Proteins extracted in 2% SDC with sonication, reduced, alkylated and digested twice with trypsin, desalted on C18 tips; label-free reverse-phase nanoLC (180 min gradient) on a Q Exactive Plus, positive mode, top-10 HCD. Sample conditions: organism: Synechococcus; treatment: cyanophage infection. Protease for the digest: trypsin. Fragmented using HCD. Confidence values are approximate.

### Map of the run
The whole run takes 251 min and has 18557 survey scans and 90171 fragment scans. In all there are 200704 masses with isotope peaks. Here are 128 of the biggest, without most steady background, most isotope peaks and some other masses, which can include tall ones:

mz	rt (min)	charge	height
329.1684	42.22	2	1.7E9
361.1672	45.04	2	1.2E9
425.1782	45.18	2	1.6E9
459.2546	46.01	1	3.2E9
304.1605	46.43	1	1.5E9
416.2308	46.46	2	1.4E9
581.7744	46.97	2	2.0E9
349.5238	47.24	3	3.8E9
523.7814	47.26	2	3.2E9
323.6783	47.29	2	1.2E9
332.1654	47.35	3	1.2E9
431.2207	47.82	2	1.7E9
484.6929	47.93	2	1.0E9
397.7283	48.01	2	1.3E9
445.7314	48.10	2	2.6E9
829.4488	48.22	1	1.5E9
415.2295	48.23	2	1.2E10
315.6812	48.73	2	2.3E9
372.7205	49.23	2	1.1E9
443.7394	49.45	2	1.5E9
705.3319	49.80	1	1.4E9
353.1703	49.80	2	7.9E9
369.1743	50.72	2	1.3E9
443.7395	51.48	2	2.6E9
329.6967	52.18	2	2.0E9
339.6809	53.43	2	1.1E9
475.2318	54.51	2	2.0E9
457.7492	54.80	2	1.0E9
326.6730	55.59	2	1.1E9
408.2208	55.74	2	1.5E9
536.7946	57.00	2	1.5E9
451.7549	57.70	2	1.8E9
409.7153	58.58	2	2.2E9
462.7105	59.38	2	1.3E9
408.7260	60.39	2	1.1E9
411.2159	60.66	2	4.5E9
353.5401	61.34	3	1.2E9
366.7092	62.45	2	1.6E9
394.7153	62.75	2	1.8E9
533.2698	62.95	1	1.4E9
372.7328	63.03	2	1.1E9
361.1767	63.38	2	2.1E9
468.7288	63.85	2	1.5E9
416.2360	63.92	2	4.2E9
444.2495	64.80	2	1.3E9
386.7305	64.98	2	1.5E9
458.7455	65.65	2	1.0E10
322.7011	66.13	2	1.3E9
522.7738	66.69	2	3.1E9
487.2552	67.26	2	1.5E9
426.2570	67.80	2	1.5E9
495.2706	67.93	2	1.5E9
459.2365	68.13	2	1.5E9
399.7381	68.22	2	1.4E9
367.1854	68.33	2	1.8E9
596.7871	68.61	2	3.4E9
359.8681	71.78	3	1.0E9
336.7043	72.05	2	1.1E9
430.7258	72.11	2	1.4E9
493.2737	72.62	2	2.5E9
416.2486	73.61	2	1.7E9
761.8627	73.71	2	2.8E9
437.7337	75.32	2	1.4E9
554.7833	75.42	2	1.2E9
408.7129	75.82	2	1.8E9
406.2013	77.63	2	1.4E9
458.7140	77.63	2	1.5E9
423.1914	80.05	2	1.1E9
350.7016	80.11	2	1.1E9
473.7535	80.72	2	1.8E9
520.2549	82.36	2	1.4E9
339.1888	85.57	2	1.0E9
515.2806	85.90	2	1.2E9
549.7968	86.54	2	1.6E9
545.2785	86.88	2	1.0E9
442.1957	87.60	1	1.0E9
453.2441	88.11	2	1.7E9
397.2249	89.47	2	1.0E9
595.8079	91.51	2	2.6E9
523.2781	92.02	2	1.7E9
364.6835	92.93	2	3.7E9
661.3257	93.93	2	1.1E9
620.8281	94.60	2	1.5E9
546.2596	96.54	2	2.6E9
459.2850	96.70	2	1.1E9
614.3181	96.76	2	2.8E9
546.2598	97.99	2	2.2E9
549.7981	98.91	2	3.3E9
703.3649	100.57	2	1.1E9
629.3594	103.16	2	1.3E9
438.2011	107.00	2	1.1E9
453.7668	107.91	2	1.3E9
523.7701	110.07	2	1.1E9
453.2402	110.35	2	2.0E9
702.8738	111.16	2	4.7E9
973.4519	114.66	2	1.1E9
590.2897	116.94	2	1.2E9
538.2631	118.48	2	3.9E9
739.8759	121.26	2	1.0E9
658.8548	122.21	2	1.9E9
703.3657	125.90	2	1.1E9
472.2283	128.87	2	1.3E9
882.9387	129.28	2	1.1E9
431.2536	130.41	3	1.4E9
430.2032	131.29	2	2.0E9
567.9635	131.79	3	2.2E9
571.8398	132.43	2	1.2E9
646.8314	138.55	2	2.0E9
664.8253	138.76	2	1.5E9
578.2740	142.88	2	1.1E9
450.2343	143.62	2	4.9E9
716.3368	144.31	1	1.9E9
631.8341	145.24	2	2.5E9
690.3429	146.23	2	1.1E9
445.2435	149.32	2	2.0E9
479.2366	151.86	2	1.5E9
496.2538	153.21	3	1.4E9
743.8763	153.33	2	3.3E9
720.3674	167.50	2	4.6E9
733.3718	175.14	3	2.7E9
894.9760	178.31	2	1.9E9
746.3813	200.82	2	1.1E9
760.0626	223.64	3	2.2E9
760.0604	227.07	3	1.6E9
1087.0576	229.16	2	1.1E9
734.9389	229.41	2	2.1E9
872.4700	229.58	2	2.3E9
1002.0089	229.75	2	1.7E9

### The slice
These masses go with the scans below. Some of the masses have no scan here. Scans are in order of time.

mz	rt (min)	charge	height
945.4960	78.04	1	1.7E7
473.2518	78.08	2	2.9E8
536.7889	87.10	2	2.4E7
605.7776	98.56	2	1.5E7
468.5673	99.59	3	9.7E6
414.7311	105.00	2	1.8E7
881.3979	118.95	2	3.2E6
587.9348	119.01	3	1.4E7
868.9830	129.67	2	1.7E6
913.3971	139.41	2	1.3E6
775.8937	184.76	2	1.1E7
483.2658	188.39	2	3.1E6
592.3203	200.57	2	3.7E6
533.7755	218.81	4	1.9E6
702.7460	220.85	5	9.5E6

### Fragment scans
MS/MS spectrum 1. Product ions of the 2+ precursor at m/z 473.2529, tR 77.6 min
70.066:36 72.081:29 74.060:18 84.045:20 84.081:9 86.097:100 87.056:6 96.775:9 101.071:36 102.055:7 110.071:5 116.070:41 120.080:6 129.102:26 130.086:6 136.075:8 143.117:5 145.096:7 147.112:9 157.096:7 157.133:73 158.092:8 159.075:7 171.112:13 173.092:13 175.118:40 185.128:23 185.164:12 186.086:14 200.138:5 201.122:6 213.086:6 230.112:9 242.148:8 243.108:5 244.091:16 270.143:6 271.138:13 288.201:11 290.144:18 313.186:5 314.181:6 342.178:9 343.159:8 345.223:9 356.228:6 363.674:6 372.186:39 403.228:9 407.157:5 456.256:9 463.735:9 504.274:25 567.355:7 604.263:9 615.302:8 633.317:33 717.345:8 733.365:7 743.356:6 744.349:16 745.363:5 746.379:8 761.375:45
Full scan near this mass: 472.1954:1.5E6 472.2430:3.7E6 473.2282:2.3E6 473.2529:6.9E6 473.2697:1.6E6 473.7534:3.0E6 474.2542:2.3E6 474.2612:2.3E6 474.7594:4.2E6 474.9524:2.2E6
What it could be:
  ALQETIDR [95%]
Marked peaks: 175.12 -> y1, 290.14 -> y2, 403.23 -> y3, 504.27 -> y4, 633.32 -> y5, 761.38 -> y6, 185.13 -> b2, 313.19 -> b3, 158.09 -> y1-17, 615.30 -> y5-18, 744.35 -> y6-17, 372.19 -> y6-18^2, 157.13 -> a2, 242.15 -> LQ internal, 74.06 -> Imm-T, 84.05 -> Imm-E-18, 86.10 -> Imm-L/I, 101.07 -> Imm-Q, 102.06 -> Imm-E

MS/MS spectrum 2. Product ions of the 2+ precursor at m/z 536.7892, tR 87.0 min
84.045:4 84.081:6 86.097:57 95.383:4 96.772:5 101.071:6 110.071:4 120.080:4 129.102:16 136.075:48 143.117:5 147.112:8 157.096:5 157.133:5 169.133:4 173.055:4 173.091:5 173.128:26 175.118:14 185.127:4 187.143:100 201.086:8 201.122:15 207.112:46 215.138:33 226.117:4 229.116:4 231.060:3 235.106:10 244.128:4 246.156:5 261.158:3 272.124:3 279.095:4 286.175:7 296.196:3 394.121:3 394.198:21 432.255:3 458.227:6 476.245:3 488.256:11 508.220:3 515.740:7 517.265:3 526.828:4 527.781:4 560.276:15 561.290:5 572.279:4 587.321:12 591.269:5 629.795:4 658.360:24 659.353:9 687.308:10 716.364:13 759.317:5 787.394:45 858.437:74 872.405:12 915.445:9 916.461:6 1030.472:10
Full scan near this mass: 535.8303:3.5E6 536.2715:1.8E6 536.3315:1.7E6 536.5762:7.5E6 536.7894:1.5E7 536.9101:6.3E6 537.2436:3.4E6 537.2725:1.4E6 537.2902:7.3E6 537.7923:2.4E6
What it could be:
  TIAEAVNQAR [99%]
Marked peaks: 175.12 -> y1, 246.16 -> y2, 488.26 -> y4, 587.32 -> y5, 658.36 -> y6, 787.39 -> y7, 858.44 -> y8, 215.14 -> b2, 286.18 -> b3, 187.14 -> a2, 527.78 -> p-18^2, 157.13 -> IA-28 internal, 173.09 -> AE-28 internal, 185.13 -> IA internal, 201.09 -> AE internal, 272.12 -> AEA internal, 84.05 -> Imm-E-18, 86.10 -> Imm-L/I, 101.07 -> Imm-Q

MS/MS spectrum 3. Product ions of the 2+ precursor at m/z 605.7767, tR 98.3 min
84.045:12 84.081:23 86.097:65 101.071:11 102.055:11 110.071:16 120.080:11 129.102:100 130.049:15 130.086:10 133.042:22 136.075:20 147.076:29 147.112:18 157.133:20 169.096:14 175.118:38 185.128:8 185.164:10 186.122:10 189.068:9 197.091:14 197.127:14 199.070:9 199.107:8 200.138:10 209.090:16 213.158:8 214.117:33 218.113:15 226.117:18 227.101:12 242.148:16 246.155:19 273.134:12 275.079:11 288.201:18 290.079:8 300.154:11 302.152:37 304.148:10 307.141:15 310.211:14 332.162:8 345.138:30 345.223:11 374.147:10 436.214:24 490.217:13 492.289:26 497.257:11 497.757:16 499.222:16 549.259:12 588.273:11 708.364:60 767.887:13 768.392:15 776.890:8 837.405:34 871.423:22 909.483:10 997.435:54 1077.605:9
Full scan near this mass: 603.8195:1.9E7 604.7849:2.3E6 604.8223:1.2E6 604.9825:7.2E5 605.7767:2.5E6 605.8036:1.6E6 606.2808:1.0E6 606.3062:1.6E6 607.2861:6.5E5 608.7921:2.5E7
What it could be:
  VNC[Carbamidomethyl]ETDFVAR [99%]
Marked peaks: 175.12 -> y1, 246.16 -> y2, 345.22 -> y3, 492.29 -> y4, 708.36 -> y6, 837.41 -> y7, 997.44 -> y8, 499.22 -> y8^2, 214.12 -> b2, 374.15 -> b3, 490.22 -> y8-18^2, 197.09 -> b2-17, 186.12 -> a2, 84.05 -> Imm-E-18, 102.06 -> Imm-E, 120.08 -> Imm-F, 133.04 -> Imm-C(cam)

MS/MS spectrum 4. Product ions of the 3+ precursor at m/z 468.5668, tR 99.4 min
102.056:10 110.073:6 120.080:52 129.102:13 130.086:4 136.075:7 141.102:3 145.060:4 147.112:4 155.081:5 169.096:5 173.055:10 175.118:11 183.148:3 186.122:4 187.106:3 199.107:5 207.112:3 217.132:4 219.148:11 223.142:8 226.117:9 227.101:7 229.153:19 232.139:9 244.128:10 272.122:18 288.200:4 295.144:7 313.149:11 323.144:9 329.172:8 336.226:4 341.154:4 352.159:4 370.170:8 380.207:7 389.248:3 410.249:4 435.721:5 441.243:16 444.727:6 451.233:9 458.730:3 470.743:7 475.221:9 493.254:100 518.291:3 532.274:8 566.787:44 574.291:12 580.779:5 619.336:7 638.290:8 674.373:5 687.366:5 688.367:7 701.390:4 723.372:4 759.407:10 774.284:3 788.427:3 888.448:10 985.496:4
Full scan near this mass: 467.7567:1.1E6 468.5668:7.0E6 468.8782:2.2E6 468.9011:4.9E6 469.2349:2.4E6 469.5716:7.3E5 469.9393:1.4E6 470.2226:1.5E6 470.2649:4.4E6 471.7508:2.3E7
What it could be:
  DGVFPEK[Carbamidomethyl]VNEGR [90%]
Marked peaks: 175.12 -> y1, 232.14 -> y2, 475.22 -> y4, 574.29 -> y5, 759.41 -> y6, 380.21 -> y6^2, 888.45 -> y7, 444.73 -> y7^2, 985.50 -> y8, 493.25 -> y8^2, 566.79 -> y9^2, 173.06 -> b2, 272.12 -> b3, 435.72 -> y7-18^2, 145.06 -> a2, 244.13 -> a3, 199.11 -> PE-28 internal, 227.10 -> PE internal, 120.08 -> Imm-F

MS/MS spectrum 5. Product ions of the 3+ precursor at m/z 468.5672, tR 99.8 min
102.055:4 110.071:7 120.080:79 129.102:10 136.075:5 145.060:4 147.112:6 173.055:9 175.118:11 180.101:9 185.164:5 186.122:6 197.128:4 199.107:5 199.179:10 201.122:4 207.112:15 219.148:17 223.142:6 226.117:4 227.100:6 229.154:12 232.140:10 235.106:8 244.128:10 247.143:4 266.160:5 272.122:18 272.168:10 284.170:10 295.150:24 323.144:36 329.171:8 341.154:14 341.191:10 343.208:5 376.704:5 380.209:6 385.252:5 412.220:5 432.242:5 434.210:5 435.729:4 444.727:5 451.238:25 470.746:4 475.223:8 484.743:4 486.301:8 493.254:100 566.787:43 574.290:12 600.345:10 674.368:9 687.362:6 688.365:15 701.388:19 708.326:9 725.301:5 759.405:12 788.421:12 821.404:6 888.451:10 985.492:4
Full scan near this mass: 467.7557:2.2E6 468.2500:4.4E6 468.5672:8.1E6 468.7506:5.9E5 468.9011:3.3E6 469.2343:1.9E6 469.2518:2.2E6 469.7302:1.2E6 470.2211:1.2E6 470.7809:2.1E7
The same precursor as scan 4 and at about the same time. Shared peaks include scan 4's y5, y6, y6^2, y7, y7^2, y8, y8^2 and y9^2.
What it could be:
  DGVFPEK[Carbamidomethyl]VNEGR [90%]
Marked peaks: 175.12 -> y1, 232.14 -> y2, 475.22 -> y4, 574.29 -> y5, 759.41 -> y6, 380.21 -> y6^2, 888.45 -> y7, 444.73 -> y7^2, 985.49 -> y8, 493.25 -> y8^2, 566.79 -> y9^2, 173.06 -> b2, 272.12 -> b3, 484.74 -> y8-17^2, 145.06 -> a2, 244.13 -> a3, 199.11 -> PE-28 internal, 219.15 -> VF-28 internal, 227.10 -> PE internal, 247.14 -> VF internal, 102.06 -> Imm-E, 120.08 -> Imm-F

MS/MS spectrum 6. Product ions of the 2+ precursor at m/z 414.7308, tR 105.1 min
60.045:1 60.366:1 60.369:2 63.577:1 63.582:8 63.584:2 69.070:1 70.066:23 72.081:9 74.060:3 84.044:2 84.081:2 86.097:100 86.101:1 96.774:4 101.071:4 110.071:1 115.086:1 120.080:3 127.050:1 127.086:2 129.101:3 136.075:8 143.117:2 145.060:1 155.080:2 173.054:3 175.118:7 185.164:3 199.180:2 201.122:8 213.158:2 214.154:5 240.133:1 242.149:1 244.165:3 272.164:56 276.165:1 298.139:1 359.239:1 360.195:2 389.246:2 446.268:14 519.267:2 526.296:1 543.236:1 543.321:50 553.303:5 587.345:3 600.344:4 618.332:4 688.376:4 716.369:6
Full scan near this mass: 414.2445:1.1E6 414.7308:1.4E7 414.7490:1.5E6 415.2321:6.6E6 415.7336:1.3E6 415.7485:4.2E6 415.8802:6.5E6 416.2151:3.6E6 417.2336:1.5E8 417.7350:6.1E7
What it could be:
  GDLPGLTR [99%]
Marked peaks: 175.12 -> y1, 276.17 -> y2, 389.25 -> y3, 446.27 -> y4, 543.32 -> y5, 272.16 -> y5^2, 173.05 -> b2, 526.30 -> y5-17, 145.06 -> a2, 127.09 -> PG-28 internal, 155.08 -> PG internal, 70.07 -> Imm-P, 74.06 -> Imm-T, 86.10 -> Imm-L/I

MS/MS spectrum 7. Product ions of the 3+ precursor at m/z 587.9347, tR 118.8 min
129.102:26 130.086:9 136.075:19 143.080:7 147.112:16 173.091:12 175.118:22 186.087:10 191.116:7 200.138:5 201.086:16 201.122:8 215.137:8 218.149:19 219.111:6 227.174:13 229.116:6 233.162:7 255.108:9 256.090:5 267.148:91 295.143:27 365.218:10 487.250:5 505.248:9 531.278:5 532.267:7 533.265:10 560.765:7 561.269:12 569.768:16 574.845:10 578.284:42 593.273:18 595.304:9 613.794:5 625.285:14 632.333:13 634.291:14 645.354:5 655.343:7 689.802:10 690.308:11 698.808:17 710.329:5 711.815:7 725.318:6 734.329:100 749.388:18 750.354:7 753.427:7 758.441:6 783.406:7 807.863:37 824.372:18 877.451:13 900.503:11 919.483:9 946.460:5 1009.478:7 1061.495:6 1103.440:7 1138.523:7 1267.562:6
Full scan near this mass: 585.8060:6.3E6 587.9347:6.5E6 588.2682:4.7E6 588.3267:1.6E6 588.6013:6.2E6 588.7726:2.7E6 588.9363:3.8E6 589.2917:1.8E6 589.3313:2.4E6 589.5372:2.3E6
What it could be:
  FFAEEEKNESGFAEK [85%]
  FFAEEEKNESGFEAK [10%]
The order of two neighbouring residues is in doubt.
Marked peaks (best match): 147.11 -> y1, 1009.48 -> y9, 505.25 -> y9^2, 1138.52 -> y10, 569.77 -> y10^2, 1267.56 -> y11, 634.29 -> y11^2, 698.81 -> y12^2, 734.33 -> y13^2, 807.86 -> y14^2, 295.14 -> b2, 129.10 -> y1-18, 130.09 -> y1-17, 533.27 -> y5-18, 560.77 -> y10-18^2, 625.29 -> y11-18^2, 689.80 -> y12-18^2, 725.32 -> y13-18^2, 267.15 -> a2, 173.09 -> AE-28 internal, 191.12 -> FA-28 internal, 201.09 -> AE internal, 219.11 -> FA internal, 690.31 -> y12-18^2+i

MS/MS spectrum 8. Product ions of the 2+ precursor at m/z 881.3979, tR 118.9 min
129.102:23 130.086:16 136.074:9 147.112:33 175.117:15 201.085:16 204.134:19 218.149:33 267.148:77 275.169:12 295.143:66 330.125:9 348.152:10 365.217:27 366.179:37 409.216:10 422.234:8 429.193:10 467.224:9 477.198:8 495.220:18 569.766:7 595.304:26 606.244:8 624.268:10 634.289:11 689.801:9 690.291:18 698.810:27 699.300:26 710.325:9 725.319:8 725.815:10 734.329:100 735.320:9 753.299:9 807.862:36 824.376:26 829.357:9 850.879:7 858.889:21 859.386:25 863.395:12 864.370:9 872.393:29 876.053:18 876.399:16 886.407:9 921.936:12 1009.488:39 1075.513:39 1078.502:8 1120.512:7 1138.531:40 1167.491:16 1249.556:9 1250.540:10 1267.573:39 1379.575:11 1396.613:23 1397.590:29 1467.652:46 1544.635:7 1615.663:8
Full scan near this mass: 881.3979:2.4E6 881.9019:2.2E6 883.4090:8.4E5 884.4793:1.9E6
The same neutral mass as scan 7, in a different charge state and at about the same time. Shared peaks include scan 7's y9, y10, y10^2, y11, y11^2, y12^2, y13^2 and y14^2.
What it could be:
  FFAEEEKNESGFAEK [95%]
Marked peaks: 147.11 -> y1, 1009.49 -> y9, 1138.53 -> y10, 569.77 -> y10^2, 1267.57 -> y11, 634.29 -> y11^2, 1396.61 -> y12, 698.81 -> y12^2, 1467.65 -> y13, 734.33 -> y13^2, 807.86 -> y14^2, 295.14 -> b2, 366.18 -> b3, 495.22 -> b4, 624.27 -> b5, 753.30 -> b6, 129.10 -> y1-18, 130.09 -> y1-17, 1120.51 -> y10-18, 1249.56 -> y11-18, 1379.58 -> y12-17, 689.80 -> y12-18^2, 690.29 -> y12-17^2, 725.32 -> y13-18^2, 725.82 -> y13-17^2, 863.40 -> b7-18, 864.37 -> b7-17, 1397.59 -> b12-18, 699.30 -> b12-18^2, 267.15 -> a2, 467.22 -> a4, 872.39 -> p-18^2, 201.09 -> AE internal, 330.13 -> AEE internal, 348.15 -> FAE internal, 477.20 -> FAEE internal

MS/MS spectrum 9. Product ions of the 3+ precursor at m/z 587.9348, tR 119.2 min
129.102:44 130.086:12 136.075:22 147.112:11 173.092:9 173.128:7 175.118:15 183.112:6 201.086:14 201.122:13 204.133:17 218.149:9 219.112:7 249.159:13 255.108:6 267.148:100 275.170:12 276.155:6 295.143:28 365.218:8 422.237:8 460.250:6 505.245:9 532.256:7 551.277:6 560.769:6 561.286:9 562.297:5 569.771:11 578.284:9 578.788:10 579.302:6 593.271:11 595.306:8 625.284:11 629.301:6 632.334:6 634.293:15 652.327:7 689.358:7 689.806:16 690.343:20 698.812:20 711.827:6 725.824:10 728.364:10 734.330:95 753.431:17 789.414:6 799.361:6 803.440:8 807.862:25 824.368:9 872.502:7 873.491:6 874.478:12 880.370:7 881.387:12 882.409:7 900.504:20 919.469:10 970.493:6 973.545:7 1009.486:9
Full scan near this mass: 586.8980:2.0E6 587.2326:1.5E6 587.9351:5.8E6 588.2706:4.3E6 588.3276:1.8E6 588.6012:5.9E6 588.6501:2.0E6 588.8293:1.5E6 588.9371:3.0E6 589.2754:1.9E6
Same precursor as scan 7 and at about the same time. Recurring here: scan 7's y1, y9, y9^2, y10^2, y11^2, y12^2, y13^2 and y14^2.
What it could be:
  FFAEEEKNESGFAEK [99%]
Marked peaks: 147.11 -> y1, 276.16 -> y2, 551.28 -> y5, 1009.49 -> y9, 505.25 -> y9^2, 569.77 -> y10^2, 634.29 -> y11^2, 698.81 -> y12^2, 734.33 -> y13^2, 807.86 -> y14^2, 295.14 -> b2, 881.39 -> b7, 129.10 -> y1-18, 130.09 -> y1-17, 560.77 -> y10-18^2, 625.28 -> y11-18^2, 689.81 -> y12-18^2, 725.82 -> y13-17^2, 799.36 -> y14-17^2, 267.15 -> a2, 173.09 -> AE-28 internal, 201.09 -> AE internal, 219.11 -> FA internal

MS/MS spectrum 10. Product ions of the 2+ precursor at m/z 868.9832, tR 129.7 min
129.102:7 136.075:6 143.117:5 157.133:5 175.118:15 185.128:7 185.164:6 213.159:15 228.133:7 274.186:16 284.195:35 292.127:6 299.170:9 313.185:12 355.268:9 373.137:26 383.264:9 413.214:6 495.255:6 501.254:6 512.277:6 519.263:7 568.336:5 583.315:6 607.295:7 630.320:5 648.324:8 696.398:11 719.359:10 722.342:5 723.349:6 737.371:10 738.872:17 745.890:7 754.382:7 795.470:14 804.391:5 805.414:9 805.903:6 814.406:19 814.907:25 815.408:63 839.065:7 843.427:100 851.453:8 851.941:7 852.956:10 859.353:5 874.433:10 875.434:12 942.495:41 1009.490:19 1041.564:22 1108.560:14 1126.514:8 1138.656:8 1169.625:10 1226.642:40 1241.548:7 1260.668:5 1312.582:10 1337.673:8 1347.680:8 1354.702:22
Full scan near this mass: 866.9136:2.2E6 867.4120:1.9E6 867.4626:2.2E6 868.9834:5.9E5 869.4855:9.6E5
What it could be:
  VLAVQGQVVPATNADVR [99%]
Marked peaks: 175.12 -> y1, 274.19 -> y2, 843.43 -> y8, 942.50 -> y9, 1041.56 -> y10, 1169.63 -> y11, 1226.64 -> y12, 1354.70 -> y13, 213.16 -> b2, 284.20 -> b3, 383.26 -> b4, 696.40 -> b7, 795.47 -> b8, 413.21 -> y8-18^2, 512.28 -> y10-18^2, 1337.67 -> y13-17, 185.16 -> a2, 355.27 -> a4, 157.13 -> LA-28 internal, 185.13 -> LA internal, 228.13 -> VQ internal, 299.17 -> AVQ internal

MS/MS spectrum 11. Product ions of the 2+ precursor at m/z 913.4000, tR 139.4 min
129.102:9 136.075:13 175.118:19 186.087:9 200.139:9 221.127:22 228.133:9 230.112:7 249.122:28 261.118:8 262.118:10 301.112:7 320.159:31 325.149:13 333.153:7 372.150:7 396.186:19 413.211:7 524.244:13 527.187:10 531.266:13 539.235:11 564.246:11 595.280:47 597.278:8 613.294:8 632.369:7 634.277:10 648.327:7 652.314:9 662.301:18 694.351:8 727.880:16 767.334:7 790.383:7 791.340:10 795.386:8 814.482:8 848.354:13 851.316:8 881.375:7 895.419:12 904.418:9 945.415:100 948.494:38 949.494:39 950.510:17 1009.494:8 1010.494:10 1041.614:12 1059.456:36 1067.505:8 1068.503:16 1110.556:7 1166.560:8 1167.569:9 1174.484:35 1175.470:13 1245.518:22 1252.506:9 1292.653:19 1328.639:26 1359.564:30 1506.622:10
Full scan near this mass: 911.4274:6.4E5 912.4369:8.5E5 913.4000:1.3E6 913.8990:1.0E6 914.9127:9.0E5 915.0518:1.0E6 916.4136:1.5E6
What it could be:
  TFAFNADNPGEMNQNR [99%]
Marked peaks: 175.12 -> y1, 531.27 -> y4, 662.30 -> y5, 791.34 -> y6, 945.42 -> y8, 1059.46 -> y9, 1174.48 -> y10, 1245.52 -> y11, 1359.56 -> y12, 1506.62 -> y13, 249.12 -> b2, 320.16 -> b3, 767.33 -> b7, 881.38 -> b8, 564.25 -> b5-17, 221.13 -> a2, 186.09 -> NA internal, 262.12 -> FN internal, 301.11 -> NAD internal, 333.15 -> AFN internal

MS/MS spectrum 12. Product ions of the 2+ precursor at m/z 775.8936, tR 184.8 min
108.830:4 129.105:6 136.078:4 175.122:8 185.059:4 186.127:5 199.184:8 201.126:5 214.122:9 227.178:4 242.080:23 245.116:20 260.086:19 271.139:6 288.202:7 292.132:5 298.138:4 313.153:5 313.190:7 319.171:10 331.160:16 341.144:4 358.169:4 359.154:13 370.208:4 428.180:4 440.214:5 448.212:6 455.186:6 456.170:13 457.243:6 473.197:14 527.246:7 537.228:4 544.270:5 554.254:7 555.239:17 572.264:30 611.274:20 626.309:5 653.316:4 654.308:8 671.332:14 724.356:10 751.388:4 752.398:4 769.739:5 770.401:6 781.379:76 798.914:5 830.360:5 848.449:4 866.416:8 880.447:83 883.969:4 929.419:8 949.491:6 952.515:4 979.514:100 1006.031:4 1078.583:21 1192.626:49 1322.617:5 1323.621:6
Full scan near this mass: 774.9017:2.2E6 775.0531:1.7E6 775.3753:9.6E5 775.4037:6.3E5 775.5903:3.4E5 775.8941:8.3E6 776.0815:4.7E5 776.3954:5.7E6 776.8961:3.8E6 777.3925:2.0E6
What it could be: no confident match

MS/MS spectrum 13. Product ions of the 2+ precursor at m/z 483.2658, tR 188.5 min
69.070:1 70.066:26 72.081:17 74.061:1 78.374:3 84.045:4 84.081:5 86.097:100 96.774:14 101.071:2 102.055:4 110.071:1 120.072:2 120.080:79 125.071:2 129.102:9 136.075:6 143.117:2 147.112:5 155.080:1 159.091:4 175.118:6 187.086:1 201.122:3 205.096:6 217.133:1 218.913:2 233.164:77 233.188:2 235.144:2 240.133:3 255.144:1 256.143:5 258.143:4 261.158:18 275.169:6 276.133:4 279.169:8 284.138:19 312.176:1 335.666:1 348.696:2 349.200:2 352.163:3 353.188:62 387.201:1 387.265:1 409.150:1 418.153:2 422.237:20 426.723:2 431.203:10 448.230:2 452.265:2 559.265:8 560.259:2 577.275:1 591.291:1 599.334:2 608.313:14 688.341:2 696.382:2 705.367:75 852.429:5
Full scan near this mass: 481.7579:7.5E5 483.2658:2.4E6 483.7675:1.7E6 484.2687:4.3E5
What it could be:
  IFPWFQK [95%]
Marked peaks: 147.11 -> y1, 275.17 -> y2, 422.24 -> y3, 608.31 -> y4, 705.37 -> y5, 353.19 -> y5^2, 852.43 -> y6, 426.72 -> y6^2, 261.16 -> b2, 129.10 -> y1-18, 258.14 -> y2-17, 591.29 -> y4-17, 688.34 -> y5-17, 233.16 -> a2, 256.14 -> PW-28 internal, 276.13 -> FQ internal, 284.14 -> PW internal, 431.20 -> FPW internal, 559.27 -> PWFQ internal, 70.07 -> Imm-P, 84.05 -> Imm-Q-17, 84.08 -> Imm-K-17, 86.10 -> Imm-L/I, 101.07 -> Imm-Q, 120.08 -> Imm-F, 159.09 -> Imm-W

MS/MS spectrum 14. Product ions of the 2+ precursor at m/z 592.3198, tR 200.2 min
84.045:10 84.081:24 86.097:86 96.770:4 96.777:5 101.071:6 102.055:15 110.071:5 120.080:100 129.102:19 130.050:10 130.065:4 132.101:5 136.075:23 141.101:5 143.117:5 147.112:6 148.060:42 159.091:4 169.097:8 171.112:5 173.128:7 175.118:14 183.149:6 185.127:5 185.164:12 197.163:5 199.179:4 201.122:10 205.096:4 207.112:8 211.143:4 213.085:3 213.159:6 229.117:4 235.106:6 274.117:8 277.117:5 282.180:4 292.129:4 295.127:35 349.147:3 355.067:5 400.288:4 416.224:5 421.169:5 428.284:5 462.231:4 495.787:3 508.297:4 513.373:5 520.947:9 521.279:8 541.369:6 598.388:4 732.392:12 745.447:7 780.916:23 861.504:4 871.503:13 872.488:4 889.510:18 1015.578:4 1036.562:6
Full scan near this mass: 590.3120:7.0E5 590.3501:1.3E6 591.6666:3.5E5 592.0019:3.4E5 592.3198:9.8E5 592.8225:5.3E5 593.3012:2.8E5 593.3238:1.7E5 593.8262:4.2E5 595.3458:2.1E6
What it could be:
  KVSILGFGSFE [99%]
Marked peaks: 148.06 -> y1, 295.13 -> y2, 428.28 -> b4, 541.37 -> b5, 598.39 -> b6, 889.51 -> b9, 130.05 -> y1-18, 277.12 -> y2-18, 421.17 -> y4-18, 211.14 -> b2-17, 871.50 -> b9-18, 872.49 -> b9-17, 400.29 -> a4, 513.37 -> a5, 143.12 -> LG-28 internal, 171.11 -> LG internal, 173.13 -> SI-28 internal, 201.12 -> SI internal, 205.10 -> GF internal, 207.11 -> SF-28 internal, 235.11 -> SF internal, 274.12 -> FGS-18 internal, 292.13 -> FGS internal, 349.15 -> GFGS internal, 84.05 -> Imm-E-18, 84.08 -> Imm-K-17, 86.10 -> Imm-L/I, 102.06 -> Imm-E, 120.08 -> Imm-F

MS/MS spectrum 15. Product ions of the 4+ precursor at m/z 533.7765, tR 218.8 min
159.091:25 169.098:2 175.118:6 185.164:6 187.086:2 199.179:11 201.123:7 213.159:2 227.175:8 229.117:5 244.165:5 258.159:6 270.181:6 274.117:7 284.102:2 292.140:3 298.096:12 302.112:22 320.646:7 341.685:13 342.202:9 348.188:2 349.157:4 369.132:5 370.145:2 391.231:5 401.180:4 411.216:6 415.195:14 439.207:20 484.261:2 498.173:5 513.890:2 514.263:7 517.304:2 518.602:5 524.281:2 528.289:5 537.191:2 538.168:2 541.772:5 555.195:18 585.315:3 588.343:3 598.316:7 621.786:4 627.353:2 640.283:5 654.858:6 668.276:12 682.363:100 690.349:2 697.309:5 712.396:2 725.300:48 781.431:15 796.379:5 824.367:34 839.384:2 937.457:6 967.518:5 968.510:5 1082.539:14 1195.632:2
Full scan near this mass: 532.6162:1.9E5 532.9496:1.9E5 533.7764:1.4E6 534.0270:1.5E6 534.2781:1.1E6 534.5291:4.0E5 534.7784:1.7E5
What it could be:
  C[Carbamidomethyl]HAEGIGVIIDWVPGHFPK [40%]
  C[Carbamidomethyl]HAEGLGVIIDWVPGHFPK [25%]
  C[Carbamidomethyl]HAEGIGVILDWVPGHFPK [25%]
These differ only by I and L, which have the same mass.
Marked peaks (best match): 244.17 -> y2, 391.23 -> y3, 528.29 -> y4, 585.32 -> y5, 682.36 -> y6, 341.69 -> y6^2, 781.43 -> y7, 967.52 -> y8, 484.26 -> y8^2, 1082.54 -> y9, 541.77 -> y9^2, 1195.63 -> y10, 598.32 -> y10^2, 654.86 -> y11^2, 298.10 -> b2, 369.13 -> b3, 498.17 -> b4, 555.20 -> b5, 668.28 -> b6, 725.30 -> b7, 824.37 -> b8, 937.46 -> b9, 537.19 -> b5-18, 640.28 -> a6, 697.31 -> a7, 796.38 -> a8, 185.16 -> VI-28 internal, 199.18 -> II-28 internal, 201.12 -> ID-28 internal, 213.16 -> VI internal, 227.18 -> II internal, 229.12 -> ID internal, 270.18 -> IGV internal, 274.12 -> DW-28 internal, 292.14 -> PGH internal, 302.11 -> DW internal, 342.20 -> IID internal, 401.18 -> DWV internal, 415.20 -> IDW internal, 439.21 -> PGHF internal, 514.26 -> IDWV internal, 159.09 -> Imm-W

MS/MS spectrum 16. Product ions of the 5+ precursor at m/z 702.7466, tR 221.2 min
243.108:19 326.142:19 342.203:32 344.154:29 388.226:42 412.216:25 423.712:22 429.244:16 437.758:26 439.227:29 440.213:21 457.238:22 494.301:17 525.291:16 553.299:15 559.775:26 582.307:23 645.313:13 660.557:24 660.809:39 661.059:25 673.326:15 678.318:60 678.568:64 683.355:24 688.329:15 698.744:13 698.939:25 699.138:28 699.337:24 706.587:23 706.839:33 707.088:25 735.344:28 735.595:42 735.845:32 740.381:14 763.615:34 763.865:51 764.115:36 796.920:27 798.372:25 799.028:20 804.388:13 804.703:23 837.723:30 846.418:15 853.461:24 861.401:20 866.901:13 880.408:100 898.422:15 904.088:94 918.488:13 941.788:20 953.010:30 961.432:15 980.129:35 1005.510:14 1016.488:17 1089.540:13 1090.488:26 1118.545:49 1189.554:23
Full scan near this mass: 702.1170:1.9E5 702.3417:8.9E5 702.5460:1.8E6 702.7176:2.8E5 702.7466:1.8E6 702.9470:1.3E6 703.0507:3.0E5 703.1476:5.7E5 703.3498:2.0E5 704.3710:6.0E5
What it could be:
  AGNTLLDIAGAVEDHVKAHGYSVVEDYTGHGVGR selected as M+2 [99%]
Marked peaks: 388.23 -> y4, 525.29 -> y5, 582.31 -> y6, 683.36 -> y7, 846.42 -> y8, 423.71 -> y8^2, 961.43 -> y9, 1090.49 -> y10, 1189.55 -> y11, 688.33 -> y13^2, 798.37 -> y15^2, 866.90 -> y16^2, 804.70 -> y22^3, 837.72 -> y23^3, 861.40 -> y24^3, 880.41 -> y25^3, 904.09 -> y26^3, 941.79 -> y27^3, 980.13 -> y28^3, 243.11 -> b3, 344.15 -> b4, 457.24 -> b5, 326.14 -> b4-18, 439.23 -> b5-18, 440.21 -> b5-17, 553.30 -> b6-17, 429.24 -> a5, 698.74 -> p-18^5, 698.94 -> p-17^5, 342.20 -> LLD internal, 699.14 -> p-17^5+i, 699.34 -> p-17^5+2i

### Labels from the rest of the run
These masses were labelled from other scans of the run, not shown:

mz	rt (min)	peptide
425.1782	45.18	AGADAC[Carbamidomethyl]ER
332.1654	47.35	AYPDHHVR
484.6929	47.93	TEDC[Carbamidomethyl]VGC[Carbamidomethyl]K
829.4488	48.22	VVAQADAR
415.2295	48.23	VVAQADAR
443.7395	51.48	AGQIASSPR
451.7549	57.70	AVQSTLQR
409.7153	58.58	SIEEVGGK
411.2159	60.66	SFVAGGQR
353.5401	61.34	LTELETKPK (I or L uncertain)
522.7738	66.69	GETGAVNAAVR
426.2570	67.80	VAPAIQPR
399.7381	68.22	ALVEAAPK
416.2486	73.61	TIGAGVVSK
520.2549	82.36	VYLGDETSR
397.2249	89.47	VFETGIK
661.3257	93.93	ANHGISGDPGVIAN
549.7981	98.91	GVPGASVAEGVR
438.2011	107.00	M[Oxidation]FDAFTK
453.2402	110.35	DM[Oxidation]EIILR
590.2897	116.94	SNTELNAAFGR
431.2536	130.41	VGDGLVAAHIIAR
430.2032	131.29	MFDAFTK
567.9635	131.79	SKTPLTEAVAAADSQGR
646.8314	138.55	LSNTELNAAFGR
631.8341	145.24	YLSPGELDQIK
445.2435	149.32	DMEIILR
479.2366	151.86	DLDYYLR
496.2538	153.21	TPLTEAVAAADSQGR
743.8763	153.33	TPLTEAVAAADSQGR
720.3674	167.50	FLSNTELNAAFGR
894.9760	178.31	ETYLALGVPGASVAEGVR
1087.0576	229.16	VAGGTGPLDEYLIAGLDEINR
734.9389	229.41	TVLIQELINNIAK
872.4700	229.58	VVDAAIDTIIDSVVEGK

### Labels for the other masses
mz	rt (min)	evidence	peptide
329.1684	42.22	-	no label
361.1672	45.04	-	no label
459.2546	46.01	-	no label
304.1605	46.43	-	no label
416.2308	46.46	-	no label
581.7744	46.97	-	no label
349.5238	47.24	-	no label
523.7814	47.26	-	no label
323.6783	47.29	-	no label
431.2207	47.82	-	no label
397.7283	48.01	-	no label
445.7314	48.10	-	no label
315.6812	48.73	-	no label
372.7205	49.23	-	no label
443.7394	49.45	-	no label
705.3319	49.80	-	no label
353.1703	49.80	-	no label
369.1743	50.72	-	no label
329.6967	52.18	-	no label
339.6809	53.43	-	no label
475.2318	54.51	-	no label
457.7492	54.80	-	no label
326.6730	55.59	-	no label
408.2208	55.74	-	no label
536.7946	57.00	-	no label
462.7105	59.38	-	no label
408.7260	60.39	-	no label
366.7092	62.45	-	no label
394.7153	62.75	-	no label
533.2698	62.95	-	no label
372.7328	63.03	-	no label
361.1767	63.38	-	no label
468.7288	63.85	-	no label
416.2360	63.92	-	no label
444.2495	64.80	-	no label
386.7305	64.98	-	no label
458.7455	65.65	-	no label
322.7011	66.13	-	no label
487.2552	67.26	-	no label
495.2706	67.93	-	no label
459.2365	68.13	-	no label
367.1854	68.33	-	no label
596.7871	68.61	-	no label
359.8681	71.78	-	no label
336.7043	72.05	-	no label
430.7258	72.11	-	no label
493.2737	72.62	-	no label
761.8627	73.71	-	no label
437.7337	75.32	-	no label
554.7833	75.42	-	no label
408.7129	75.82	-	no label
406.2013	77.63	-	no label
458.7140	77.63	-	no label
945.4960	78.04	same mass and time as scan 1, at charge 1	ALQETIDR
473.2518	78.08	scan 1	ALQETIDR
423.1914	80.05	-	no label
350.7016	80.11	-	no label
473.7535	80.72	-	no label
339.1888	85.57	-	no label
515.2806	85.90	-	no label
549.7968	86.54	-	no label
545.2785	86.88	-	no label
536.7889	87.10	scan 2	TIAEAVNQAR
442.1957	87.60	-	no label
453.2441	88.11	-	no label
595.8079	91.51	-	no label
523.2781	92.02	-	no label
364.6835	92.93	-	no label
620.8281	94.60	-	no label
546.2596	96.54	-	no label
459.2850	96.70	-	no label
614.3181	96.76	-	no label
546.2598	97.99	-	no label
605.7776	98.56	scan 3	VNC[Carbamidomethyl]ETDFVAR
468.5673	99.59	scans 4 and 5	DGVFPEK[Carbamidomethyl]VNEGR
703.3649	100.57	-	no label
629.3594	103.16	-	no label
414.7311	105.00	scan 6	GDLPGLTR
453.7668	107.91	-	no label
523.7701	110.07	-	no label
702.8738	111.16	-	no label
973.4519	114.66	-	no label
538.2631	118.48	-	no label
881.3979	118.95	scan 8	FFAEEEKNESGFAEK
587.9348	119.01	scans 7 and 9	FFAEEEKNESGFAEK
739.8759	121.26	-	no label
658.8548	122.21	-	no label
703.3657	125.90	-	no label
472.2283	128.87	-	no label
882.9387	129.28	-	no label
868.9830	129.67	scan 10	VLAVQGQVVPATNADVR
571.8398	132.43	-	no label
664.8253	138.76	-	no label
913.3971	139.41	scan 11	TFAFNADNPGEMNQNR
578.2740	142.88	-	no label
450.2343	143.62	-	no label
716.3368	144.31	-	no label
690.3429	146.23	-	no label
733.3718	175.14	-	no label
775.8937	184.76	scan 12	no label
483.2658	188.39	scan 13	IFPWFQK
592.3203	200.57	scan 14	KVSILGFGSFE
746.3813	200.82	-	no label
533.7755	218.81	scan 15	C[Carbamidomethyl]HAEGIGVIIDWVPGHFPK (I or L uncertain)
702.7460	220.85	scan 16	AGNTLLDIAGAVEDHVKAHGYSVVEDYTGHGVGR selected as M+2
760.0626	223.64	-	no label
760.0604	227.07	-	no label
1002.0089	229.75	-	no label